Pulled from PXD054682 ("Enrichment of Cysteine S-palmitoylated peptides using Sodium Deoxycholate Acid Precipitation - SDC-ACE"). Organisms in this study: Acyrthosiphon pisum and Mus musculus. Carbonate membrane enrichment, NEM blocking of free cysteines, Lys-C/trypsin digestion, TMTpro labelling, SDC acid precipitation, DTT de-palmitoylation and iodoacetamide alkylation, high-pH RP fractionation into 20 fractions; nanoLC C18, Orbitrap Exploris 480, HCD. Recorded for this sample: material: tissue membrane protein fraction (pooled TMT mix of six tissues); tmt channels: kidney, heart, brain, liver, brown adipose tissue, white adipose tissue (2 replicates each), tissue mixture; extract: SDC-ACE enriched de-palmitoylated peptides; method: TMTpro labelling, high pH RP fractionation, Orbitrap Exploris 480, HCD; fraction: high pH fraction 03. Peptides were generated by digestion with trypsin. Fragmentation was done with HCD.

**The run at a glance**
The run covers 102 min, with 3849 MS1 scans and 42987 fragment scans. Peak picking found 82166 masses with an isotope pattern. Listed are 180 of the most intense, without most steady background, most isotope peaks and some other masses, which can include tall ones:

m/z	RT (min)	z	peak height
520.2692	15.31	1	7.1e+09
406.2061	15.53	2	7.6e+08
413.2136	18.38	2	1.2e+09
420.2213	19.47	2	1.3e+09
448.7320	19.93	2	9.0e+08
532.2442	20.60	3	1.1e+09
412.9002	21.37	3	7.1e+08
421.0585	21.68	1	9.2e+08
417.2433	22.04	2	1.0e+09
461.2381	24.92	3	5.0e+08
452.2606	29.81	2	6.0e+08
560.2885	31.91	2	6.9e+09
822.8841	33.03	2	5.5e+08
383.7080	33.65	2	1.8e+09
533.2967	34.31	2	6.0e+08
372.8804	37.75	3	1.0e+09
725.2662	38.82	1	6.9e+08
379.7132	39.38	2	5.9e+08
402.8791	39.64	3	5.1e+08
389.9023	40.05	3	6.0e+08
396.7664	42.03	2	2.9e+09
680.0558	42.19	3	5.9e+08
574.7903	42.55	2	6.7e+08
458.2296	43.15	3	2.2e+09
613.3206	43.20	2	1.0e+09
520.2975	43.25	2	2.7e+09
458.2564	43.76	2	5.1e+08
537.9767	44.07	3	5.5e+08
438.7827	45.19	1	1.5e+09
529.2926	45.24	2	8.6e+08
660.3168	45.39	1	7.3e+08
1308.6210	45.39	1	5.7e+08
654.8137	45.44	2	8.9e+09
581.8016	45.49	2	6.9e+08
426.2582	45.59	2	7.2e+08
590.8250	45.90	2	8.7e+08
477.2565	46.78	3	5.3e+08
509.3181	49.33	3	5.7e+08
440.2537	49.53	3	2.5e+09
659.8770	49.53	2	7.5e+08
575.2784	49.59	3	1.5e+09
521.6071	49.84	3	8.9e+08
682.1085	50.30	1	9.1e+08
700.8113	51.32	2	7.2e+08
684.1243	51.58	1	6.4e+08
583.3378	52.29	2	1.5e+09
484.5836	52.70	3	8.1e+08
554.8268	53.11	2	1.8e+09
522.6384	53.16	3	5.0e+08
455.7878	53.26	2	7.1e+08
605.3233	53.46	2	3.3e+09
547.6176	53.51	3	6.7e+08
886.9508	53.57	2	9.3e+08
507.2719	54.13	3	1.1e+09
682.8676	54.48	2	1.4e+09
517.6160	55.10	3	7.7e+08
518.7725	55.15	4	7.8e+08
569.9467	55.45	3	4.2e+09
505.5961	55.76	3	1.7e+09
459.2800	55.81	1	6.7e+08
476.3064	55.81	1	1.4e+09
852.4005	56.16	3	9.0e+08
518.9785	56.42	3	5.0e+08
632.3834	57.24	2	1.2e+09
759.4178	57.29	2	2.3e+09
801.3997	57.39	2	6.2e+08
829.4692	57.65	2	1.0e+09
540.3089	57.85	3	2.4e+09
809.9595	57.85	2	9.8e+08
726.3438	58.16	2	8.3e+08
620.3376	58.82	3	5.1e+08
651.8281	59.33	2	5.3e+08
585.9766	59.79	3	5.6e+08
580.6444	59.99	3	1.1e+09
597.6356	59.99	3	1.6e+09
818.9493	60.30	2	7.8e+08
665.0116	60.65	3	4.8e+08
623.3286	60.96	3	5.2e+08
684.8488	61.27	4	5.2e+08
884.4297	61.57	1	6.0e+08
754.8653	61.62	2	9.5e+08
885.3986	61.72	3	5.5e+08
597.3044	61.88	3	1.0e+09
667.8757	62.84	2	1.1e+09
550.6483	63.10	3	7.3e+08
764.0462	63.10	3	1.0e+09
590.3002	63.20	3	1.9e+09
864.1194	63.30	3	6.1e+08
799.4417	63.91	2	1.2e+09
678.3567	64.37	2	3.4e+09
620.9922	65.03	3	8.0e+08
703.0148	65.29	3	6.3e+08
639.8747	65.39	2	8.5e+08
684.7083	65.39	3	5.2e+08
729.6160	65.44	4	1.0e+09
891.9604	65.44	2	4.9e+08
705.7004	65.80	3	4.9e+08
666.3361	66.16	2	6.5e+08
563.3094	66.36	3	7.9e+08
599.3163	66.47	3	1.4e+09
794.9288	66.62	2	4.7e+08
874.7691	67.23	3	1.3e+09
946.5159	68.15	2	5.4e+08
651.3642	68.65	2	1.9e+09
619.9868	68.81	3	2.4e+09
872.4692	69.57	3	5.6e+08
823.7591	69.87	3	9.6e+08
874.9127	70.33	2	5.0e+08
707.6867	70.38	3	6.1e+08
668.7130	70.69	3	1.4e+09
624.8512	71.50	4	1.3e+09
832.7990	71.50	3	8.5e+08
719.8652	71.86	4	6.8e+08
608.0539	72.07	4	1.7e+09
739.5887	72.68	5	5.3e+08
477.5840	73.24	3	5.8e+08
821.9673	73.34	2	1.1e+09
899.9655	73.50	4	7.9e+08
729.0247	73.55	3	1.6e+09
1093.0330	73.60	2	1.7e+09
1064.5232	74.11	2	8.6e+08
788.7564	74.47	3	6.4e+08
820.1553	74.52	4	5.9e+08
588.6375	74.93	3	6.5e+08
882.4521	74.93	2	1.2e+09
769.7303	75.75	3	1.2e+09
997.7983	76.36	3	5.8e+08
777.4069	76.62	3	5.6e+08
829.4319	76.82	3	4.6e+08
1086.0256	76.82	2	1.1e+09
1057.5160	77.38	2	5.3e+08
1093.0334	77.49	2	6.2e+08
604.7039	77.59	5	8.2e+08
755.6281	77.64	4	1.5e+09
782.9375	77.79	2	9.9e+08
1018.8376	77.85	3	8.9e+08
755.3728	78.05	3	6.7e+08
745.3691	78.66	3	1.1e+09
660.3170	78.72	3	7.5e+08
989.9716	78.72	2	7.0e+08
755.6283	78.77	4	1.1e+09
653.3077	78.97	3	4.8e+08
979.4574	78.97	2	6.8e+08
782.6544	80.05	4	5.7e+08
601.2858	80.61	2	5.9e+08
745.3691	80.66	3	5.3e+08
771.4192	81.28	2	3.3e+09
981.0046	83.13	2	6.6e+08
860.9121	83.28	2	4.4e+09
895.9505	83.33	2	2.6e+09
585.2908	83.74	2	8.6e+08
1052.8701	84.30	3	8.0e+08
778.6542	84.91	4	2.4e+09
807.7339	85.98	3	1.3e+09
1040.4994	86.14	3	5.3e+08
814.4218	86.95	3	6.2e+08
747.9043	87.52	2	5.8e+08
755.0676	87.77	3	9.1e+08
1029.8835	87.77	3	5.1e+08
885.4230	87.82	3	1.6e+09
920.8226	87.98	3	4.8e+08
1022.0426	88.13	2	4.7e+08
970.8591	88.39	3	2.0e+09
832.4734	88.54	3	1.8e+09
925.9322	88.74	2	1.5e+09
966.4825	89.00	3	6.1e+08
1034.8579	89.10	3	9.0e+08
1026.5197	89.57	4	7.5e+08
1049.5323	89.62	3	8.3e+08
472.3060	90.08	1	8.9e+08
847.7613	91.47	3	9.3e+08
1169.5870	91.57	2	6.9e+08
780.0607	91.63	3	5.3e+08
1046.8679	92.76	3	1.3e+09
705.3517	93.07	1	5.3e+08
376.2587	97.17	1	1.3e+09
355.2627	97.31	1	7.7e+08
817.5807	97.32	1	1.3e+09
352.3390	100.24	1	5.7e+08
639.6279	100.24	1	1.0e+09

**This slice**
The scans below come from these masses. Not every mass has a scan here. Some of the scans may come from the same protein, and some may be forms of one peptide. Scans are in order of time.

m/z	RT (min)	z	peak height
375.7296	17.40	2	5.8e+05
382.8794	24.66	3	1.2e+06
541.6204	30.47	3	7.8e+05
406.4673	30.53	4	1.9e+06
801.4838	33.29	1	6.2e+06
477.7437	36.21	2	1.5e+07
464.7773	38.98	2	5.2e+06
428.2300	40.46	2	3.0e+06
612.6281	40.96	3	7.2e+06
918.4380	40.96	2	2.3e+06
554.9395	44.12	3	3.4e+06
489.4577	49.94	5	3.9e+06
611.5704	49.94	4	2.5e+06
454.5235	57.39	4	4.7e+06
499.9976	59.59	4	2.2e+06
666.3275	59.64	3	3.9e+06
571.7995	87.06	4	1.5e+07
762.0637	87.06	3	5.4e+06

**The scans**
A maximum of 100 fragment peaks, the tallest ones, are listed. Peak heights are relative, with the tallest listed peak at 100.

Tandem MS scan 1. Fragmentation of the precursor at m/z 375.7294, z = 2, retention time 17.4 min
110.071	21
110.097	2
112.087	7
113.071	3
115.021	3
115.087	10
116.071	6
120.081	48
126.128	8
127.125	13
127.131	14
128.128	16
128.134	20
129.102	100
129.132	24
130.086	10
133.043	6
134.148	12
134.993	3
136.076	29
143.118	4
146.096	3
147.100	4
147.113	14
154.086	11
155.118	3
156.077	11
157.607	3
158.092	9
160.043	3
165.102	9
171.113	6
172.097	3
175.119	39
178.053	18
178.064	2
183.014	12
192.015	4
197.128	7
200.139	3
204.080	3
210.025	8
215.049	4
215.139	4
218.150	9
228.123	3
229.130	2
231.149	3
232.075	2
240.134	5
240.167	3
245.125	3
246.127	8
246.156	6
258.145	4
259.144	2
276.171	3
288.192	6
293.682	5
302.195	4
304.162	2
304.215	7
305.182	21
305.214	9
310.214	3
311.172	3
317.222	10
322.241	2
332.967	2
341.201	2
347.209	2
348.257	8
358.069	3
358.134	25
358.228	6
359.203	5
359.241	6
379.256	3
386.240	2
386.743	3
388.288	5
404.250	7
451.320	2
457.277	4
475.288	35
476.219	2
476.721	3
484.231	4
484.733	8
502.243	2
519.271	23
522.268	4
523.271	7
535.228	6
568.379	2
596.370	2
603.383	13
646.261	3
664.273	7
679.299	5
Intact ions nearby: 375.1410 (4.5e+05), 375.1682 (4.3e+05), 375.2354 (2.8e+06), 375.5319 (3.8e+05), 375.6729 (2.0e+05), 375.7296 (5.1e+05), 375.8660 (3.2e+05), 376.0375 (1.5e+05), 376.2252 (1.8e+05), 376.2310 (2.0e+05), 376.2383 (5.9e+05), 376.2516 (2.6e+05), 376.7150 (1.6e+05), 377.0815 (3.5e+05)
Top hit: FKAVSAK
Probability correct: 0.90
Assigned peaks:
120.081	imm F
129.102	y1-H2O
130.086	y1-NH3
147.113	y1
200.139	y2-H2O
218.150	y2
240.134	internal-AVS-H2O
258.145	internal-AVS
259.144	b2-NH3
276.171	b2
293.682	y6-NH3^2
302.195	y6^2
305.182	y3
347.209	b3
386.240	y4-H2O
404.250	y4
457.277	y5-H2O
475.288	y5
603.383	y6

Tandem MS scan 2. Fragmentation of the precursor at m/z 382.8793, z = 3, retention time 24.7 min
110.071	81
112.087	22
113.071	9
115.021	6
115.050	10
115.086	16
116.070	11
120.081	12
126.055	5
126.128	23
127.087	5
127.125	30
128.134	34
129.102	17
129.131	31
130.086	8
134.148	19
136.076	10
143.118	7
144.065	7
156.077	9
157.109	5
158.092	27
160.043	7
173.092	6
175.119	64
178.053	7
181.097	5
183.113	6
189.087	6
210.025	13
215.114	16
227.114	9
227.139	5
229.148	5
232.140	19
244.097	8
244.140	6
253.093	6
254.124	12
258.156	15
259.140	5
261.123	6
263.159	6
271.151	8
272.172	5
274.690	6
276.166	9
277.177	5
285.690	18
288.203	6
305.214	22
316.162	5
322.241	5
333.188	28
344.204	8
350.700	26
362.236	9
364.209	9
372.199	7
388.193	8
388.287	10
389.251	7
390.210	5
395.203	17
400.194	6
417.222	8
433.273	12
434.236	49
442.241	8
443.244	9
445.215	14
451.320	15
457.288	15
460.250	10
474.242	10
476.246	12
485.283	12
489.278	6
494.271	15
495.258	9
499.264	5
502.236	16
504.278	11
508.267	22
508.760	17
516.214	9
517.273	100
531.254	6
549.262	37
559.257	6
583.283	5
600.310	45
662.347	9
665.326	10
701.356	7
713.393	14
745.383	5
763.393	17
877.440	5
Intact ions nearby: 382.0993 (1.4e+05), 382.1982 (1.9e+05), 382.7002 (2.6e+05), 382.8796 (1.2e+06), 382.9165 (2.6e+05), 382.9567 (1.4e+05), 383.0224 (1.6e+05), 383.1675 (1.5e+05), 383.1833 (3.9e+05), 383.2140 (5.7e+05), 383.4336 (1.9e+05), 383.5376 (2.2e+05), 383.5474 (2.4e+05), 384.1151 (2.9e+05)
Top hit: INRTLDTTGR
Probability correct: 0.99
From: Carnitine O-palmitoyltransferase 1, liver isoform (Cpt1a, P97742)
Assigned peaks:
112.087	imm R-NH3
157.109	y1-H2O
158.092	y1-NH3
175.119	y1
215.114	y2-NH3
232.140	y2
316.162	y3-NH3
333.188	y3
372.199	internal-NRT
434.236	y4
457.288	a4
460.250	y8^2
485.283	b4
508.267	y9-H2O^2
508.760	y9-NH3^2
517.273	y9^2
531.254	y5-H2O
549.262	y5
662.347	y6
713.393	b6
745.383	y7-H2O
763.393	y7

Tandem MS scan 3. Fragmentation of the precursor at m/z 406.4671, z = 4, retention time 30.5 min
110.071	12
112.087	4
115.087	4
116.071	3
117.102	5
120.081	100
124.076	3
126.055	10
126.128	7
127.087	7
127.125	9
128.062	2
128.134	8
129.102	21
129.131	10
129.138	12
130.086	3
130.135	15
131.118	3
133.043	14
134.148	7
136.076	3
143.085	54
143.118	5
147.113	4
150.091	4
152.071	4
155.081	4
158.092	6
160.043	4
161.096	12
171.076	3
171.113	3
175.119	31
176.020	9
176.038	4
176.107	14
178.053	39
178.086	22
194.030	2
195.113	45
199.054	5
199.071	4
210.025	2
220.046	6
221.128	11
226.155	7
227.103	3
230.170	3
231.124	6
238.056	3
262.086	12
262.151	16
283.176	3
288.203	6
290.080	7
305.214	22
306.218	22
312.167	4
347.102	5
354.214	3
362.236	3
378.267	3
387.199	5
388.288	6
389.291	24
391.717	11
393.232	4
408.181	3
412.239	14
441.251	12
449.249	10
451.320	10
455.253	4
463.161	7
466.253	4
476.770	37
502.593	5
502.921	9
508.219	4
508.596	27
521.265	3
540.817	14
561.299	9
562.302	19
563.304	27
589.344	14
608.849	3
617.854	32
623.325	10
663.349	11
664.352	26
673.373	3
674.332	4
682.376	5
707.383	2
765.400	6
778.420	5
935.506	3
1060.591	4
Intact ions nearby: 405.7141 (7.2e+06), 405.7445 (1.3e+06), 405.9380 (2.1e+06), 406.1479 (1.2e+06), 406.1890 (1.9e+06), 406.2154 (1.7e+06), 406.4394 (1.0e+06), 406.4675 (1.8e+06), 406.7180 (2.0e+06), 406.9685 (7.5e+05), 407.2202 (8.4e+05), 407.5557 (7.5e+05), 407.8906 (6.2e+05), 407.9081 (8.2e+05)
Top hit: VC[Carbamidomethyl]EGPKAVAAPRPDR
Probability correct: 0.99
From: Cold shock domain-containing protein E1 (Csde1, Q91W50)
Assigned peaks:
112.087	imm R-NH3
133.043	imm C(cam)
158.092	y1-NH3
175.119	y1
283.176	internal-GPK
312.167	y5-NH3^2
347.102	internal-C[Carbamidomethyl]EG
354.214	internal-GPKA
387.199	y3
391.717	y7^2
393.232	y11^3
412.239	y12^3
441.251	y8^2
455.253	y13^3
476.770	y9^2
508.596	y14^3
540.817	y10^2
589.344	y11^2
608.849	y12-H2O^2
617.854	y12^2
623.325	y5-NH3
673.373	y13-H2O^2
682.376	y13^2
765.400	y7-NH3
935.506	y9-NH3

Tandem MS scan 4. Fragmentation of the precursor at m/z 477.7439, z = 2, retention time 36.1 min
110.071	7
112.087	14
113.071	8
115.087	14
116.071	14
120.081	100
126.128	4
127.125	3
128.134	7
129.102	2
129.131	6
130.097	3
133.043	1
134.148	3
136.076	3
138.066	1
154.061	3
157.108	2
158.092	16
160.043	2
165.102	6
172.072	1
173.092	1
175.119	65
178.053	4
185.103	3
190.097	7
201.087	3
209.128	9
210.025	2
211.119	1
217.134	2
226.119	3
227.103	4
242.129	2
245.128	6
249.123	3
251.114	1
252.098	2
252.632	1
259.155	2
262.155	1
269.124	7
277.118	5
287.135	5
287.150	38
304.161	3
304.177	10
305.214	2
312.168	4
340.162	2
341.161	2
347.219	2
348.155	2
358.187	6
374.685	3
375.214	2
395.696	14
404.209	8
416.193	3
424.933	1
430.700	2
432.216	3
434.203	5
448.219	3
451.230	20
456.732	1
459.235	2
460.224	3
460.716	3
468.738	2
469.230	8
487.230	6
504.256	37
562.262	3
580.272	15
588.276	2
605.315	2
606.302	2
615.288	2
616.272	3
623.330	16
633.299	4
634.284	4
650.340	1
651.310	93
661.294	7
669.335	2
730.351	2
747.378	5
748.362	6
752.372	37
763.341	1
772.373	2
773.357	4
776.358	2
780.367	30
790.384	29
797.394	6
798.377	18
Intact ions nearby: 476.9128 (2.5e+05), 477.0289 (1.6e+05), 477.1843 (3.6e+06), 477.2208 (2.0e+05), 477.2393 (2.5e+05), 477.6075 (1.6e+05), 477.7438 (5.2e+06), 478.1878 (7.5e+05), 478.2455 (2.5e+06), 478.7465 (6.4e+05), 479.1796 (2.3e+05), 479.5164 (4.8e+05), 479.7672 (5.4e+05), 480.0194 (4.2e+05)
Top hit: FRAEFER
Probability correct: 0.99
From: Phytanoyl-CoA dioxygenase, peroxisomal (Phyh, O35386)
Assigned peaks:
112.087	imm R-NH3
120.081	imm F
157.108	y1-H2O
158.092	y1-NH3
173.092	internal-AE-CO
175.119	y1
201.087	internal-AE
249.123	internal-EF-CO
252.632	b4^2
277.118	internal-EF
287.135	y2-NH3
287.150	b2-NH3
304.161	y2
304.177	b2
347.219	a3
348.155	internal-AEF
358.187	b3-NH3
375.214	b3
395.696	y6-NH3^2
404.209	y6^2
434.203	y3-NH3
451.230	y3
468.738	parent-H2O^2
469.230	parent-NH3^2
487.230	b4-NH3
504.256	b4
562.262	y4-H2O
580.272	y4
633.299	y5-H2O
634.284	y5-NH3
651.310	y5
752.372	a6
763.341	b6-NH3
780.367	b6
790.384	y6-NH3

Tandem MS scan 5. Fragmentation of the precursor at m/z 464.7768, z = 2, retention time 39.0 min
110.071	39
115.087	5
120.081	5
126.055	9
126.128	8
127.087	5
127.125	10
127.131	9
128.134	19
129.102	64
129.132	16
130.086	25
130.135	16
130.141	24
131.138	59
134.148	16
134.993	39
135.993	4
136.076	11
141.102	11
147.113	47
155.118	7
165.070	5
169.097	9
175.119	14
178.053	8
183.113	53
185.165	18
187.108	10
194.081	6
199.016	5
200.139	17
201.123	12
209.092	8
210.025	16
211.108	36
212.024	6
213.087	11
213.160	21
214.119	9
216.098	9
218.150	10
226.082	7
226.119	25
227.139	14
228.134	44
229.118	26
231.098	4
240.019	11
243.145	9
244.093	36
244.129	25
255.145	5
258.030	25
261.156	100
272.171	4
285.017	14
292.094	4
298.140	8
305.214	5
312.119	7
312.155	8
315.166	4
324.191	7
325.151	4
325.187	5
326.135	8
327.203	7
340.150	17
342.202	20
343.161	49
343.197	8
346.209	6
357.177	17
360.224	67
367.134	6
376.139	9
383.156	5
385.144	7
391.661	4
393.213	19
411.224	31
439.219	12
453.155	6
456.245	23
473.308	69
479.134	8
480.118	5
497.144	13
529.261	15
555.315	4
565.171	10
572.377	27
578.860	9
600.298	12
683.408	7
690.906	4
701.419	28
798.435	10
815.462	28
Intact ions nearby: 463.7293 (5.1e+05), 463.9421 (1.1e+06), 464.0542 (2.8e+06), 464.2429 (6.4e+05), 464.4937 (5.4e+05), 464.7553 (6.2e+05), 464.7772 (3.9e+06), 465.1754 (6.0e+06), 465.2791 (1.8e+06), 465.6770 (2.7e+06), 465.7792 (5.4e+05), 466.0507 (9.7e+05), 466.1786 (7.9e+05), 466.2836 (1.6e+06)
Top hit: LNEVIVNK
Probability correct: 0.90
Assigned peaks:
129.102	y1-H2O
130.086	y1-NH3
147.113	y1
200.139	a2
211.108	b2-NH3
228.134	b2
243.145	y2-H2O
244.129	y2-NH3
261.156	y2
324.191	internal-EVI-H2O
325.151	internal-NEV-H2O
327.203	internal-IVN
340.150	b3-NH3
342.202	internal-EVI
343.161	internal-NEV
343.197	y3-NH3
357.177	b3
360.224	y3
439.219	b4-NH3
456.245	b4
473.308	y4
572.377	y5
683.408	y6-H2O
701.419	y6
798.435	y7-NH3
815.462	y7

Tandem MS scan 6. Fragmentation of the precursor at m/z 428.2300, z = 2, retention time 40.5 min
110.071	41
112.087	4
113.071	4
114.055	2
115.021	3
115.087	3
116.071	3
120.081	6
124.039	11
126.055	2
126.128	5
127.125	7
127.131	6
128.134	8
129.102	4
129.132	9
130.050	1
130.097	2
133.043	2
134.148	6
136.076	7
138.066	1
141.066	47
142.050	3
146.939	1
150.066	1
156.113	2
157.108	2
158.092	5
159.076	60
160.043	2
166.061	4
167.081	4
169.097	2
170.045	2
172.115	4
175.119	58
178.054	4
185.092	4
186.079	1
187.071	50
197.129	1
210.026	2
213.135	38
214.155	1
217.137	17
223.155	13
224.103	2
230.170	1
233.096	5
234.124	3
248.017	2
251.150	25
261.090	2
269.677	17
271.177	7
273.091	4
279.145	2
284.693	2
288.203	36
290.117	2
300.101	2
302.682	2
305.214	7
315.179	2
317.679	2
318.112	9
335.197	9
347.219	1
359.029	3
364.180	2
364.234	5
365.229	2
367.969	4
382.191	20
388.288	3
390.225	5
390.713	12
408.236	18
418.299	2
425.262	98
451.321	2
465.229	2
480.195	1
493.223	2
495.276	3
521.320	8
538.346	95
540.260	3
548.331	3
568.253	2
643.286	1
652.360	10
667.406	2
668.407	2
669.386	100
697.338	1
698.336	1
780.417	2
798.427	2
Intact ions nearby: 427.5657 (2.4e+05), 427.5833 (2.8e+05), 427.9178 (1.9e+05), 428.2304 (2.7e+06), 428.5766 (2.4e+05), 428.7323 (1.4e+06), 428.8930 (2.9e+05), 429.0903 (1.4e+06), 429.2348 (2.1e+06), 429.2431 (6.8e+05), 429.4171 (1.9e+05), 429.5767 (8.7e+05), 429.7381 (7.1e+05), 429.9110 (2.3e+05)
Top hit: GEMLHIR
Probability correct: 0.99
From: Aquaporin-3 (Aqp3, Q8R2N1)
Assigned peaks:
110.071	imm H
112.087	imm R-NH3
157.108	y1-H2O
158.092	y1-NH3
159.076	a2
175.119	y1
187.071	b2
223.155	internal-LH-CO
233.096	internal-EM-CO
251.150	internal-LH
261.090	internal-EM
269.677	y4^2
271.177	y2-NH3
288.203	y2
290.117	a3
300.101	b3-H2O
318.112	b3
335.197	y5^2
364.234	internal-LHI
382.191	internal-MLH
390.713	y6-H2O^2
408.236	y3-NH3
425.262	y3
495.276	internal-MLHI
521.320	y4-NH3
538.346	y4
540.260	a5
568.253	b5
652.360	y5-NH3
669.386	y5
780.417	y6-H2O
798.427	y6

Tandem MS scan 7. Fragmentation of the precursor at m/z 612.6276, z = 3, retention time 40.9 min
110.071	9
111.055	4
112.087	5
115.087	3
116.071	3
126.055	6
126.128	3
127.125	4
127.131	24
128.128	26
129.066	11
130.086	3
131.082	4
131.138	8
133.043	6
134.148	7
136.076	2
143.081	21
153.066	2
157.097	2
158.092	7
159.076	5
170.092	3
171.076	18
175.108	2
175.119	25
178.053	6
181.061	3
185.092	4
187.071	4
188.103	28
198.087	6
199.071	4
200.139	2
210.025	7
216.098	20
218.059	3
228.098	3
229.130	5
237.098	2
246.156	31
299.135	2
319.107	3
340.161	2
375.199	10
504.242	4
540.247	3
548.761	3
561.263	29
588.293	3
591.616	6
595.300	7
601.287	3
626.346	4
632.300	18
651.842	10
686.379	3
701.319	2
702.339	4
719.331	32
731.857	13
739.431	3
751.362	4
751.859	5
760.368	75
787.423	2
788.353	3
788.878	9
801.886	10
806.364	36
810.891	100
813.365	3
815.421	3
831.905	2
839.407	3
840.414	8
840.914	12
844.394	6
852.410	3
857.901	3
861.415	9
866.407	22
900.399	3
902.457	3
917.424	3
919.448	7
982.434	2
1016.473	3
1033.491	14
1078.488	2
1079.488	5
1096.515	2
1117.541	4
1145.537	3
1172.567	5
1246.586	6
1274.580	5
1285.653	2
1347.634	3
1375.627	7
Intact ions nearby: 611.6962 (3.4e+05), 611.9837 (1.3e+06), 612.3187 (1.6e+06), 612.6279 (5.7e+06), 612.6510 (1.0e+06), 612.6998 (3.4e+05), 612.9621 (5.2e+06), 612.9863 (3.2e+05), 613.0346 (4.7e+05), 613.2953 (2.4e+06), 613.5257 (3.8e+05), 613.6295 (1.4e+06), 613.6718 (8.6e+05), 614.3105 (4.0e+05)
Top hit: NTTGC[Carbamidomethyl]LRNLSSAGEEAR
Probability correct: 0.99
From: Plakophilin-4 (Pkp4, Q68FH0)
Assigned peaks:
112.087	imm R-NH3
129.066	internal-AG
131.082	internal-TG-CO
133.043	imm C(cam)
158.092	y1-NH3
159.076	internal-TG
175.119	y1
187.071	internal-GE
188.103	y3^2
198.087	b2-H2O
199.071	b2-NH3
216.098	b2
218.059	internal-GC[Carbamidomethyl]
229.130	y2-NH3
246.156	y2
299.135	b3-H2O
319.107	internal-TGC[Carbamidomethyl]
375.199	y3
504.242	y4
561.263	y5
595.300	y11^2
632.300	y6
651.842	y12^2
701.319	y7-H2O
719.331	y7
731.857	y13^2
751.362	y14-H2O^2
751.859	y14-NH3^2
760.368	y14^2
788.353	y8-H2O
801.886	y15-H2O^2
806.364	y8
810.891	y15^2
852.410	y16-H2O^2
861.415	y16^2
900.399	b8-NH3
917.424	b8
919.448	y9
1016.473	y10-NH3
1033.491	y10
1117.541	b10
1172.567	y11-NH3
1285.653	y12-NH3

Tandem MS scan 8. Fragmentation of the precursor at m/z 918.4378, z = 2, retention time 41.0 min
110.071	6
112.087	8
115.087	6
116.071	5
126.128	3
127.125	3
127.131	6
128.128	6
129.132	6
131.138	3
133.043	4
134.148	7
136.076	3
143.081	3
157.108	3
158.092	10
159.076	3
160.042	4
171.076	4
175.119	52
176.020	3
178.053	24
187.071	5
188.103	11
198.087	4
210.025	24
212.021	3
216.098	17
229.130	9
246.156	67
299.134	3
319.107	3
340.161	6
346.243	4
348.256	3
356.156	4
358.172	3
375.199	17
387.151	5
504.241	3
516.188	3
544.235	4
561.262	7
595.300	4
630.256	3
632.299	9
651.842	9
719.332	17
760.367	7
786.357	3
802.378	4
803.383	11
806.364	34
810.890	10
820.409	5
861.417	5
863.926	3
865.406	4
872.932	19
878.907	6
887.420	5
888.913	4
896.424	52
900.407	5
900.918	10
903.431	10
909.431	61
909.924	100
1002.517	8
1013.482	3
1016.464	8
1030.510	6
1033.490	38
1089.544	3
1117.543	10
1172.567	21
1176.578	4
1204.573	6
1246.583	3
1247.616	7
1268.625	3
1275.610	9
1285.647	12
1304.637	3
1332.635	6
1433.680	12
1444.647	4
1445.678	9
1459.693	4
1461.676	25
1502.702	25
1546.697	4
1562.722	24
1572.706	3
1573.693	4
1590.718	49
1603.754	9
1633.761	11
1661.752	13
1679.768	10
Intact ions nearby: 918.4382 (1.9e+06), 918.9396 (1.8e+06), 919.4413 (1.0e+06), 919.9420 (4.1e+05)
The same neutral mass as scan 7, in a different charge state and at about the same time. Recurring here: that scan's y7, y8, y10, y11^2, y12^2, y14^2, y15^2 and y16^2.
Top hit: NTTGC[Carbamidomethyl]LRNLSSAGEEAR
Probability correct: 0.99
From: Plakophilin-4 (Pkp4, Q68FH0)
Assigned peaks:
112.087	imm R-NH3
133.043	imm C(cam)
157.108	y1-H2O
158.092	y1-NH3
159.076	internal-TG
175.119	y1
187.071	internal-GE
188.103	a2
198.087	b2-H2O
216.098	b2
229.130	y2-NH3
246.156	y2
299.134	b3-H2O
319.107	internal-TGC[Carbamidomethyl]
356.156	b4-H2O
358.172	y3-NH3
375.199	y3
387.151	internal-AGEE
504.241	y4
516.188	b5-H2O
544.235	y5-NH3
561.262	y5
595.300	y11^2
630.256	b6-NH3
632.299	y6
651.842	y12^2
719.332	y7
760.367	y14^2
786.357	b7-NH3
802.378	y15-NH3^2
803.383	b7
806.364	y8
810.890	y15^2
861.417	y16^2
900.407	b8-NH3
909.431	parent-H2O^2
909.924	parent-NH3^2
1002.517	a9
1013.482	b9-NH3
1016.464	y10-NH3
1030.510	b9
1033.490	y10
1089.544	a10
1117.543	b10
1172.567	y11-NH3
1176.578	a11
1204.573	b11
1247.616	a12
1275.610	b12
1285.647	y12-NH3
1304.637	a13
1332.635	b13
1433.680	a14
1444.647	b14-NH3
1445.678	y13-NH3
1461.676	b14
1502.702	y14-NH3
1562.722	a15
1572.706	b15-H2O
1573.693	b15-NH3
1590.718	b15
1603.754	y15-NH3
1633.761	a16
1661.752	b16

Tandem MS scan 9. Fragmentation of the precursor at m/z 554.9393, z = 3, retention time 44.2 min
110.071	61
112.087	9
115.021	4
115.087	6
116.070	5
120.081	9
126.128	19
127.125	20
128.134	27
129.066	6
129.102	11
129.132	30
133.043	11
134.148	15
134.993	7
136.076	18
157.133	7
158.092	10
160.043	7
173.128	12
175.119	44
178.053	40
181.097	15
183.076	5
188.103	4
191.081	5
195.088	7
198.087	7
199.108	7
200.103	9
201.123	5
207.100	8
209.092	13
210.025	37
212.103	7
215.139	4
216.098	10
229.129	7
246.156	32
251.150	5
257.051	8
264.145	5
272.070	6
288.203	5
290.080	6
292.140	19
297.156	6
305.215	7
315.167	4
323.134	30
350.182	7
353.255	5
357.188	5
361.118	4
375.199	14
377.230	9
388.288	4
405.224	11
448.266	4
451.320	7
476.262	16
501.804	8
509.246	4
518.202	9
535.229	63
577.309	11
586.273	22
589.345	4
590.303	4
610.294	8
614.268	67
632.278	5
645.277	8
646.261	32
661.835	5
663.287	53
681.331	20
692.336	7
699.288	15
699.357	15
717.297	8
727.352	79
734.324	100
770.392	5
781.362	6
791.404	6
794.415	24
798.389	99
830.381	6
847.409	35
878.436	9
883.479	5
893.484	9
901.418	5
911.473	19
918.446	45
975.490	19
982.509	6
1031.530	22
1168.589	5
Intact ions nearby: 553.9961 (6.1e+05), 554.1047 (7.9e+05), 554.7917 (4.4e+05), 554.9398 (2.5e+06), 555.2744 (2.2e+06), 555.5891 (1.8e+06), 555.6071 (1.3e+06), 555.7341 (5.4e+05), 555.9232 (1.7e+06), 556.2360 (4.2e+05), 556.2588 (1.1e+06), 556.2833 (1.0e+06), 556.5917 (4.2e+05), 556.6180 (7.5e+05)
Top hit: EPNPGHLAIAQC[Carbamidomethyl]EAR
Probability correct: 0.99
From: NAD-dependent protein deacylase sirtuin-5, mitochondrial (Sirt5, Q8K2C6)
Assigned peaks:
110.071	imm H
112.087	imm R-NH3
133.043	imm C(cam)
158.092	y1-NH3
175.119	y1
188.103	y3^2
195.088	internal-GH
199.108	a2
200.103	internal-AQ
209.092	b2-H2O
212.103	internal-PN
229.129	y2-NH3
246.156	y2
251.150	internal-HL
272.070	internal-C[Carbamidomethyl]E-H2O
290.080	internal-C[Carbamidomethyl]E
292.140	internal-PGH
323.134	b3-H2O
357.188	y3-H2O
361.118	internal-C[Carbamidomethyl]EA
375.199	y3
405.224	internal-PGHL
476.262	internal-PGHLA
518.202	y4-NH3
535.229	y4
589.345	internal-PGHLAI
614.268	b6-H2O
632.278	b6
645.277	y5-H2O
646.261	y5-NH3
661.835	y12^2
663.287	y5
717.297	y6-NH3
727.352	b7-H2O
734.324	y6
798.389	b8-H2O
830.381	y7-NH3
847.409	y7
901.418	y8-NH3
911.473	b9-H2O
918.446	y8
982.509	b10-H2O
1031.530	y9
1168.589	y10

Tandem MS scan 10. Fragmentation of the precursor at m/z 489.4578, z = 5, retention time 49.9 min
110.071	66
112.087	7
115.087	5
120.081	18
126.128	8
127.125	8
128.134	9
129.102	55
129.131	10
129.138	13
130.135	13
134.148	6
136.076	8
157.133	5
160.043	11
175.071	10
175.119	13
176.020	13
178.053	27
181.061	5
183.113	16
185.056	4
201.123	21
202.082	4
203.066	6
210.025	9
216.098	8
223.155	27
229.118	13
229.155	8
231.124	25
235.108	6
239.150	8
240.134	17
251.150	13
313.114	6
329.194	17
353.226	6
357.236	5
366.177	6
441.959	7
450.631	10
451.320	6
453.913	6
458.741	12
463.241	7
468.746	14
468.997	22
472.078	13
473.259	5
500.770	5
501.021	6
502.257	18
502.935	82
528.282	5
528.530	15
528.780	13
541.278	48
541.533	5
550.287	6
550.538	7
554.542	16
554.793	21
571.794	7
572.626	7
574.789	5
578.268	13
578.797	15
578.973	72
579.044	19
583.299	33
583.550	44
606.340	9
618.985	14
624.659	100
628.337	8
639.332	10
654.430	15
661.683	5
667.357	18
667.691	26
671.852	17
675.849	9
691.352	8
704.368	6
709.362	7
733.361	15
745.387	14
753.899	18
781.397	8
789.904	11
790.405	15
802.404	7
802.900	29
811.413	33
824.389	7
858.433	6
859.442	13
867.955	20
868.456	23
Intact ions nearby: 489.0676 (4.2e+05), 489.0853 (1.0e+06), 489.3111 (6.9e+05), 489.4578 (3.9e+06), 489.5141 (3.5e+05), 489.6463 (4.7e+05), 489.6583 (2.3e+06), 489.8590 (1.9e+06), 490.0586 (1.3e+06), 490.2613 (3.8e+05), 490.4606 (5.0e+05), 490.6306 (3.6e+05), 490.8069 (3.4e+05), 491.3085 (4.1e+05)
Top hit: LDSQKHIDFSLRSPYGGGRPGR
Probability correct: 0.99
From: Small ribosomal subunit protein uS4 (Rps9, Q6ZWN5)
Assigned peaks:
110.071	imm H
112.087	imm R-NH3
120.081	imm F
136.076	imm Y
175.071	internal-DS-CO
175.119	y1
185.056	internal-DS-H2O
201.123	a2
203.066	internal-DS
216.098	internal-SQ
223.155	internal-HI-CO
229.118	b2
235.108	internal-FS
251.150	internal-HI
329.194	y3
366.177	internal-HID
453.913	y13^3
458.741	y9^2
502.257	y10^2
502.935	y14^3
541.278	y15^3
571.794	y11-NH3^2
578.973	y16^3
624.659	y17^3
628.337	y12-NH3^2
639.332	y7-NH3
667.357	y18^3
667.691	y18^3+i
671.852	y13-NH3^2
691.352	b6-H2O
709.362	b6
745.387	y14-NH3^2
753.899	y14^2
802.900	y15-NH3^2
811.413	y15^2
859.442	y16-NH3^2
867.955	y16^2
868.456	y16^2+i

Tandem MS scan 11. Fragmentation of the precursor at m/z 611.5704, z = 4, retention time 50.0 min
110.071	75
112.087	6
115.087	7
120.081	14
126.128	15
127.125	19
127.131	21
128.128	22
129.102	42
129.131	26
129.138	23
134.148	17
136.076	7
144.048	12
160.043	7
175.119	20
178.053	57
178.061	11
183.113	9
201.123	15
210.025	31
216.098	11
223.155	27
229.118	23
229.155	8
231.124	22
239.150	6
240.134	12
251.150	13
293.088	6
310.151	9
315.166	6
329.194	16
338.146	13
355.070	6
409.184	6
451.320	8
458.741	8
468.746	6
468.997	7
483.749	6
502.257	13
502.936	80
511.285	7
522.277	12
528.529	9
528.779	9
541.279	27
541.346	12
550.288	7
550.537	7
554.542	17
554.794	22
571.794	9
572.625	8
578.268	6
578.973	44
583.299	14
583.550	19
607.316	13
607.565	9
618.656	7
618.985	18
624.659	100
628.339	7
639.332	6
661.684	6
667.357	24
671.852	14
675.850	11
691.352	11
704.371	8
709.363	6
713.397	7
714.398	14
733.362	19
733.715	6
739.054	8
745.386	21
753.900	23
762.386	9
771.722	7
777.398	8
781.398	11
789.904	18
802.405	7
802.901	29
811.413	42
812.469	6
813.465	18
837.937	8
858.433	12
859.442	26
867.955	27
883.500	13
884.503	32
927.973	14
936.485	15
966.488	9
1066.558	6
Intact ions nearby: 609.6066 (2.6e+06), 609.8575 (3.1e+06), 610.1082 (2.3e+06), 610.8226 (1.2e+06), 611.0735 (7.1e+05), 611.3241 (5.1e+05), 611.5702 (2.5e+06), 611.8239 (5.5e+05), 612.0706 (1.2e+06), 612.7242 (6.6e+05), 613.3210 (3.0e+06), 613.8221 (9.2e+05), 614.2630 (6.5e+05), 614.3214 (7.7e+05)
Same neutral mass as scan 10, in a different charge state and at about the same time. The peaks in common include that scan's y14^2, y14^3, y15^2, y15^3, y16^2, y16^3, y17^3 and y18^3.
Top hit: LDSQKHIDFSLRSPYGGGRPGR
Probability correct: 0.99
From: Small ribosomal subunit protein uS4 (Rps9, Q6ZWN5)
Assigned peaks:
110.071	imm H
112.087	imm R-NH3
120.081	imm F
136.076	imm Y
175.119	y1
201.123	a2
216.098	internal-SQ
223.155	internal-HI-CO
229.118	b2
251.150	internal-HI
329.194	y3
458.741	y9^2
502.257	y10^2
502.936	y14^3
541.279	y15^3
554.542	y20^4
554.794	y20^4+i
571.794	y11-NH3^2
578.973	y16^3
583.299	y21^4
583.550	y21^4+i
607.316	parent-NH3^4
607.565	parent-NH3^4+i
624.659	y17^3
628.339	y12-NH3^2
639.332	y7-NH3
667.357	y18^3
671.852	y13-NH3^2
691.352	b6-H2O
709.363	b6
739.054	y20^3
745.386	y14-NH3^2
753.900	y14^2
777.398	y21^3
802.901	y15-NH3^2
811.413	y15^2
859.442	y16-NH3^2
867.955	y16^2
927.973	y17-NH3^2
936.485	y17^2

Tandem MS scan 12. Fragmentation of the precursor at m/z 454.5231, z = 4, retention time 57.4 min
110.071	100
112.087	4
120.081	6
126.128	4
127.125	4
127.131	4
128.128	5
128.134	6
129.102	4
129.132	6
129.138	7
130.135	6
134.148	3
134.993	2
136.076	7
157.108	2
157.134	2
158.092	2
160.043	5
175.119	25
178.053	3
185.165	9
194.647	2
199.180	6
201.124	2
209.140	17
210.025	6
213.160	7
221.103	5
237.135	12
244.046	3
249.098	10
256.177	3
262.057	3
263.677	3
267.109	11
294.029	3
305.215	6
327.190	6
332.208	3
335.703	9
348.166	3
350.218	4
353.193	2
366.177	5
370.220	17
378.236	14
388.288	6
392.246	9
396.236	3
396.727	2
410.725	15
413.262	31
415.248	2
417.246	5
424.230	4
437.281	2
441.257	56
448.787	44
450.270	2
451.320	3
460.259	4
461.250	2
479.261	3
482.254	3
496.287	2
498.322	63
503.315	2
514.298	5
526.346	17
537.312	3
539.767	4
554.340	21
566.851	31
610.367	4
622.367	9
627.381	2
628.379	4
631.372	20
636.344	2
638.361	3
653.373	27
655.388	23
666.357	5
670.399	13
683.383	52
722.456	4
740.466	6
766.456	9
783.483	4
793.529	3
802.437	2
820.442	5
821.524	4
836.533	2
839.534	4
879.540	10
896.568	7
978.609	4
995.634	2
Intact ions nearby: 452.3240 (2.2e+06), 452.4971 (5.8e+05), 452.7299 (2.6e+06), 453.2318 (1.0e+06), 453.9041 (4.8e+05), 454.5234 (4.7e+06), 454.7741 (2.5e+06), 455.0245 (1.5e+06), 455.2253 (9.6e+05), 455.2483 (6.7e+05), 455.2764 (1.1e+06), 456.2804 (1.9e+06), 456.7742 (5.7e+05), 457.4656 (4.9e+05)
Top hit: RVNAIEHVIIPRIER
Probability correct: 0.99
From: V-type proton ATPase subunit D (Atp6v1d, P57746)
Assigned peaks:
110.071	imm H
112.087	imm R-NH3
120.081	b2-NH3^2
157.108	y1-H2O
158.092	y1-NH3
175.119	y1
185.165	internal-VI-CO
209.140	internal-HV-CO
213.160	internal-VI
237.135	internal-HV
249.098	internal-EH-H2O
256.177	b2
267.109	internal-EH
327.190	y5-NH3^2
335.703	y5^2
348.166	internal-EHV-H2O
350.218	internal-HVI
353.193	b3-NH3
366.177	internal-EHV
370.220	b3
378.236	y9^3
392.246	y6^2
410.725	b7^2
413.262	a4
417.246	y3
424.230	b4-NH3
441.257	b4
448.787	y7^2
450.270	parent-NH3^4
460.259	b8^2
479.261	internal-IEHV
496.287	internal-PRIE
498.322	y8^2
526.346	a5
537.312	b5-NH3
554.340	b5
566.851	y9^2
622.367	y10-H2O^2
631.372	y10^2
653.373	y5-NH3
655.388	a6
666.357	b6-NH3
670.399	y5
683.383	b6
766.456	y6-NH3
783.483	y6
802.437	b7-H2O
820.442	b7
879.540	y7-NH3
896.568	y7
978.609	y8-NH3
995.634	y8

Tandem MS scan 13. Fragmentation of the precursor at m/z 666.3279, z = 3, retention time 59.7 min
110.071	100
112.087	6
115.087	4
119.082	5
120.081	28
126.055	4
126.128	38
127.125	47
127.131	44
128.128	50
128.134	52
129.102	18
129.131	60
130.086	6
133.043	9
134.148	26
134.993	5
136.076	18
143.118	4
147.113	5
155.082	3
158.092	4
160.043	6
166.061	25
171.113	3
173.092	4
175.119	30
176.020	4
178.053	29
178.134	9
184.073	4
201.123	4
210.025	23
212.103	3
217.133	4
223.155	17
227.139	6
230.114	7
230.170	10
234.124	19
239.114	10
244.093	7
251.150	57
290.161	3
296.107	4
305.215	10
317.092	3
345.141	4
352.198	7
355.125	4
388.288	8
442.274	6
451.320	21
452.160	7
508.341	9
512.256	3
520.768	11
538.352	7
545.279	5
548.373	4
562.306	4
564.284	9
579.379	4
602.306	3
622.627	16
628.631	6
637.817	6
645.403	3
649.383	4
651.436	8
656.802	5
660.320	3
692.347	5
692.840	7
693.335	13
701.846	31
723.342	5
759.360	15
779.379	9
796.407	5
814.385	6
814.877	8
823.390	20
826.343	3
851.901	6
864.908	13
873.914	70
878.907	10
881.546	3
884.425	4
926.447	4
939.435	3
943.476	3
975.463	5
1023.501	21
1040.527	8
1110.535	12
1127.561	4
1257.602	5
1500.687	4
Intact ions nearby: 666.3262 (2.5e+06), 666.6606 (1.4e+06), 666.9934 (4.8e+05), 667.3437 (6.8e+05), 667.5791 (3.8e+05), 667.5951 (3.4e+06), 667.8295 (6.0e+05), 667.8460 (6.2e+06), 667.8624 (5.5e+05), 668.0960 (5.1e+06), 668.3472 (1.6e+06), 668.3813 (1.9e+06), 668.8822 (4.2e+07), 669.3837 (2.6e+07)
Top hit: LHTQDQFSPFSFSSGRR
Probability correct: 0.99
From: Methylcrotonoyl-CoA carboxylase subunit alpha, mitochondrial (Mccc1, Q99MR8)
Assigned peaks:
110.071	imm H
112.087	imm R-NH3
120.081	imm F
158.092	y1-NH3
175.119	y1
212.103	internal-TQ-H2O
223.155	a2
230.114	internal-TQ
239.114	internal-HT
244.093	internal-QD
251.150	b2
345.141	internal-TQD
352.198	b3
512.256	y9-NH3^2
520.768	y9^2
545.279	y5-NH3
562.306	y5
564.284	y10^2
628.631	y16^3
637.817	y11^2
660.320	parent-H2O^3
692.347	y6-NH3
692.840	y12-H2O^2
693.335	y12-NH3^2
701.846	y12^2
723.342	b6
759.360	y13^2
779.379	y7-NH3
796.407	y7
814.385	y14-H2O^2
814.877	y14-NH3^2
823.390	y14^2
864.908	y15-H2O^2
873.914	y15^2
926.447	y8-NH3
939.435	b8-H2O
943.476	y8
1023.501	y9-NH3
1040.527	y9
1110.535	y10-NH3
1127.561	y10
1257.602	y11-NH3
1500.687	y13-NH3

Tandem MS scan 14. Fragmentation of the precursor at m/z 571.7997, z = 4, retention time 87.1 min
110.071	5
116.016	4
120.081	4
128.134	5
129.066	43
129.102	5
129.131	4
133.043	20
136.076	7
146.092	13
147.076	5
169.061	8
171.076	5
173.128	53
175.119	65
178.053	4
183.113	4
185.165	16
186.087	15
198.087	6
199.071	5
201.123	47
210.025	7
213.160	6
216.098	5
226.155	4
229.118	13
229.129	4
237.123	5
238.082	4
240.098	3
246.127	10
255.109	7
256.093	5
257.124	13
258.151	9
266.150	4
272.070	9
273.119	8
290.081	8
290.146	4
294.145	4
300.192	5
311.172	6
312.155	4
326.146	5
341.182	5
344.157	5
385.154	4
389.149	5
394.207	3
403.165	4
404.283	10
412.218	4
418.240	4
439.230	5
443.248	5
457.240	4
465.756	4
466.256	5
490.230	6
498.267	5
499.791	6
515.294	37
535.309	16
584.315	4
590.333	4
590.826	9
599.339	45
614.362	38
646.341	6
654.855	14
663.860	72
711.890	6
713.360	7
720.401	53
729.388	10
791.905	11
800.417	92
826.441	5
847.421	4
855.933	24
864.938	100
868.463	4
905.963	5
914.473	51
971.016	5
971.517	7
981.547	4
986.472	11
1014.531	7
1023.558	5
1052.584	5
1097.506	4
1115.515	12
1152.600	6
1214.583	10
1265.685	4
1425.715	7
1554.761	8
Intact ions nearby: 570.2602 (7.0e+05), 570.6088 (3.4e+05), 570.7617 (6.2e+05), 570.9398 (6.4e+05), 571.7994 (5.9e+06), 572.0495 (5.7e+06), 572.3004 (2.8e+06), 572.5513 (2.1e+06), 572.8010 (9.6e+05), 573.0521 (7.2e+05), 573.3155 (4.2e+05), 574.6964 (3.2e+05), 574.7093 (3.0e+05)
Top hit: AGQSLVEC[Carbamidomethyl]LEQALRDVPKDR
Probability correct: 0.99
From: Ectonucleoside triphosphate diphosphohydrolase 2 (Entpd2, O55026)
Assigned peaks:
129.066	b2
133.043	imm C(cam)
173.128	internal-SL-CO
175.119	y1
183.113	internal-SL-H2O
185.165	internal-LV-CO
186.087	internal-GQ
198.087	internal-QS-H2O
201.123	internal-SL
213.160	internal-LV
216.098	internal-QS
226.155	internal-PK
229.118	internal-VE
229.129	a3
240.098	b3-NH3
257.124	b3
258.151	y4^2
272.070	internal-EC[Carbamidomethyl]-H2O
273.119	y2-NH3
290.081	internal-EC[Carbamidomethyl]
290.146	y2
300.192	internal-SLV
312.155	internal-DVP
326.146	b4-H2O
341.182	internal-PKD
344.157	b4
385.154	internal-EC[Carbamidomethyl]L-H2O
389.149	internal-VEC[Carbamidomethyl]
403.165	internal-EC[Carbamidomethyl]L
418.240	y3
439.230	b5-H2O
443.248	y7^2
457.240	b5
498.267	y4-NH3
499.791	y8^2
515.294	y4
535.309	y9^2
590.333	y10-H2O^2
590.826	y10-NH3^2
599.339	y10^2
614.362	y5
654.855	y11-H2O^2
663.860	y11^2
711.890	y12-NH3^2
720.401	y12^2
729.388	y6
791.905	y13-NH3^2
800.417	y13^2
855.933	y14-H2O^2
864.938	y14^2
868.463	y7-NH3
905.963	y15-NH3^2
914.473	y15^2
971.016	y16^2
971.517	y16^2+i
981.547	y8-NH3
1014.531	y17^2
1052.584	y9-NH3

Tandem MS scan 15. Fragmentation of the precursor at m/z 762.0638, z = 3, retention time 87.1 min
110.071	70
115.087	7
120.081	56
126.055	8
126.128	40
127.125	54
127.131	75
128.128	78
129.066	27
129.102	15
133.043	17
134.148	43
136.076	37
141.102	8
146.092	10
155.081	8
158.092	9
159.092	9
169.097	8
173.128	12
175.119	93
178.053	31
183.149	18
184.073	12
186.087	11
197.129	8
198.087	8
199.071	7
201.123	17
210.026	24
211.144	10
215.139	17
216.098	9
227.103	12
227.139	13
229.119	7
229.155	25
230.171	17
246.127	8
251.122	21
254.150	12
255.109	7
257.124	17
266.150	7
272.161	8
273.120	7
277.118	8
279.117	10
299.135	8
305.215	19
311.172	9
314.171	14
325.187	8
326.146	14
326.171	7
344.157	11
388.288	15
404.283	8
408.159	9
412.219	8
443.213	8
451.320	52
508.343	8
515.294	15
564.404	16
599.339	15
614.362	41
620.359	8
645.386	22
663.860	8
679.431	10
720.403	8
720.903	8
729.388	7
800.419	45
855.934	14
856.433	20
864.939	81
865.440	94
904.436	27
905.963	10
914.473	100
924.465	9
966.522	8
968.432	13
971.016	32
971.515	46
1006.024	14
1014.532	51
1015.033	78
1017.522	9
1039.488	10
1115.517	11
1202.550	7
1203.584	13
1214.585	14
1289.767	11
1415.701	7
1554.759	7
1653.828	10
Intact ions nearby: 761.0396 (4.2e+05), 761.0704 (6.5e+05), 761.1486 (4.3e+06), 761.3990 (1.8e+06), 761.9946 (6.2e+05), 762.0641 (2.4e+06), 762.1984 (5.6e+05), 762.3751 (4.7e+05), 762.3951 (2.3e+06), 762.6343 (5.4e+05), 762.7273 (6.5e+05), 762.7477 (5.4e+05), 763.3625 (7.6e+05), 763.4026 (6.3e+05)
The same neutral mass as scan 14, in a different charge state and at about the same time. Shared peaks include scan 14's y10^2, y11^2, y12^2, y13^2, y14^2, y15^2, y16^2 and y17^2.
Top hit: AGQSLVEC[Carbamidomethyl]LEQALRDVPKDR
Probability correct: 0.99
From: Ectonucleoside triphosphate diphosphohydrolase 2 (Entpd2, O55026)
Assigned peaks:
129.066	b2
133.043	imm C(cam)
158.092	y1-NH3
175.119	y1
257.124	b3
273.120	y2-NH3
326.146	b4-H2O
344.157	b4
515.294	y4
599.339	y10^2
614.362	y5
663.860	y11^2
720.403	y12^2
720.903	y12^2+i
729.388	y6
800.419	y13^2
855.934	y14-H2O^2
856.433	y14-NH3^2
864.939	y14^2
865.440	y14^2+i
905.963	y15-NH3^2
914.473	y15^2
971.016	y16^2
971.515	y16^2+i
1006.024	y17-NH3^2
1014.532	y17^2
1015.033	y17^2+i

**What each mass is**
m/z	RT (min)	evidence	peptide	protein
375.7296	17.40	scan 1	FKAVSAK	-
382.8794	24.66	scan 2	INRTLDTTGR	Cpt1a
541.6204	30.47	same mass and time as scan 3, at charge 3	VC[Carbamidomethyl]EGPKAVAAPRPDR	Csde1
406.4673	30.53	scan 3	VC[Carbamidomethyl]EGPKAVAAPRPDR	Csde1
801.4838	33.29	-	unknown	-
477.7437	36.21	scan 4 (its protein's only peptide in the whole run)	FRAEFER	Phyh (rests on one peptide)
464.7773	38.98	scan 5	LNEVIVNK	-
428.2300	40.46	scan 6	GEMLHIR	Aqp3
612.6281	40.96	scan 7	NTTGC[Carbamidomethyl]LRNLSSAGEEAR	Pkp4
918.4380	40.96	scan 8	NTTGC[Carbamidomethyl]LRNLSSAGEEAR	Pkp4
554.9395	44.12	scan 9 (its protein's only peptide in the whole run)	EPNPGHLAIAQC[Carbamidomethyl]EAR	Sirt5 (rests on one peptide)
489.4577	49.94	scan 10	LDSQKHIDFSLRSPYGGGRPGR	Rps9
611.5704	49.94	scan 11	LDSQKHIDFSLRSPYGGGRPGR	Rps9
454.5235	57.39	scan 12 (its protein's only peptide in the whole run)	RVNAIEHVIIPRIER	Atp6v1d (rests on one peptide)
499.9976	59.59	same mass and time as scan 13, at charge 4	LHTQDQFSPFSFSSGRR	Mccc1
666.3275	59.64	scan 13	LHTQDQFSPFSFSSGRR	Mccc1
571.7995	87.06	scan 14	AGQSLVEC[Carbamidomethyl]LEQALRDVPKDR	Entpd2
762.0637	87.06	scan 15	AGQSLVEC[Carbamidomethyl]LEQALRDVPKDR	Entpd2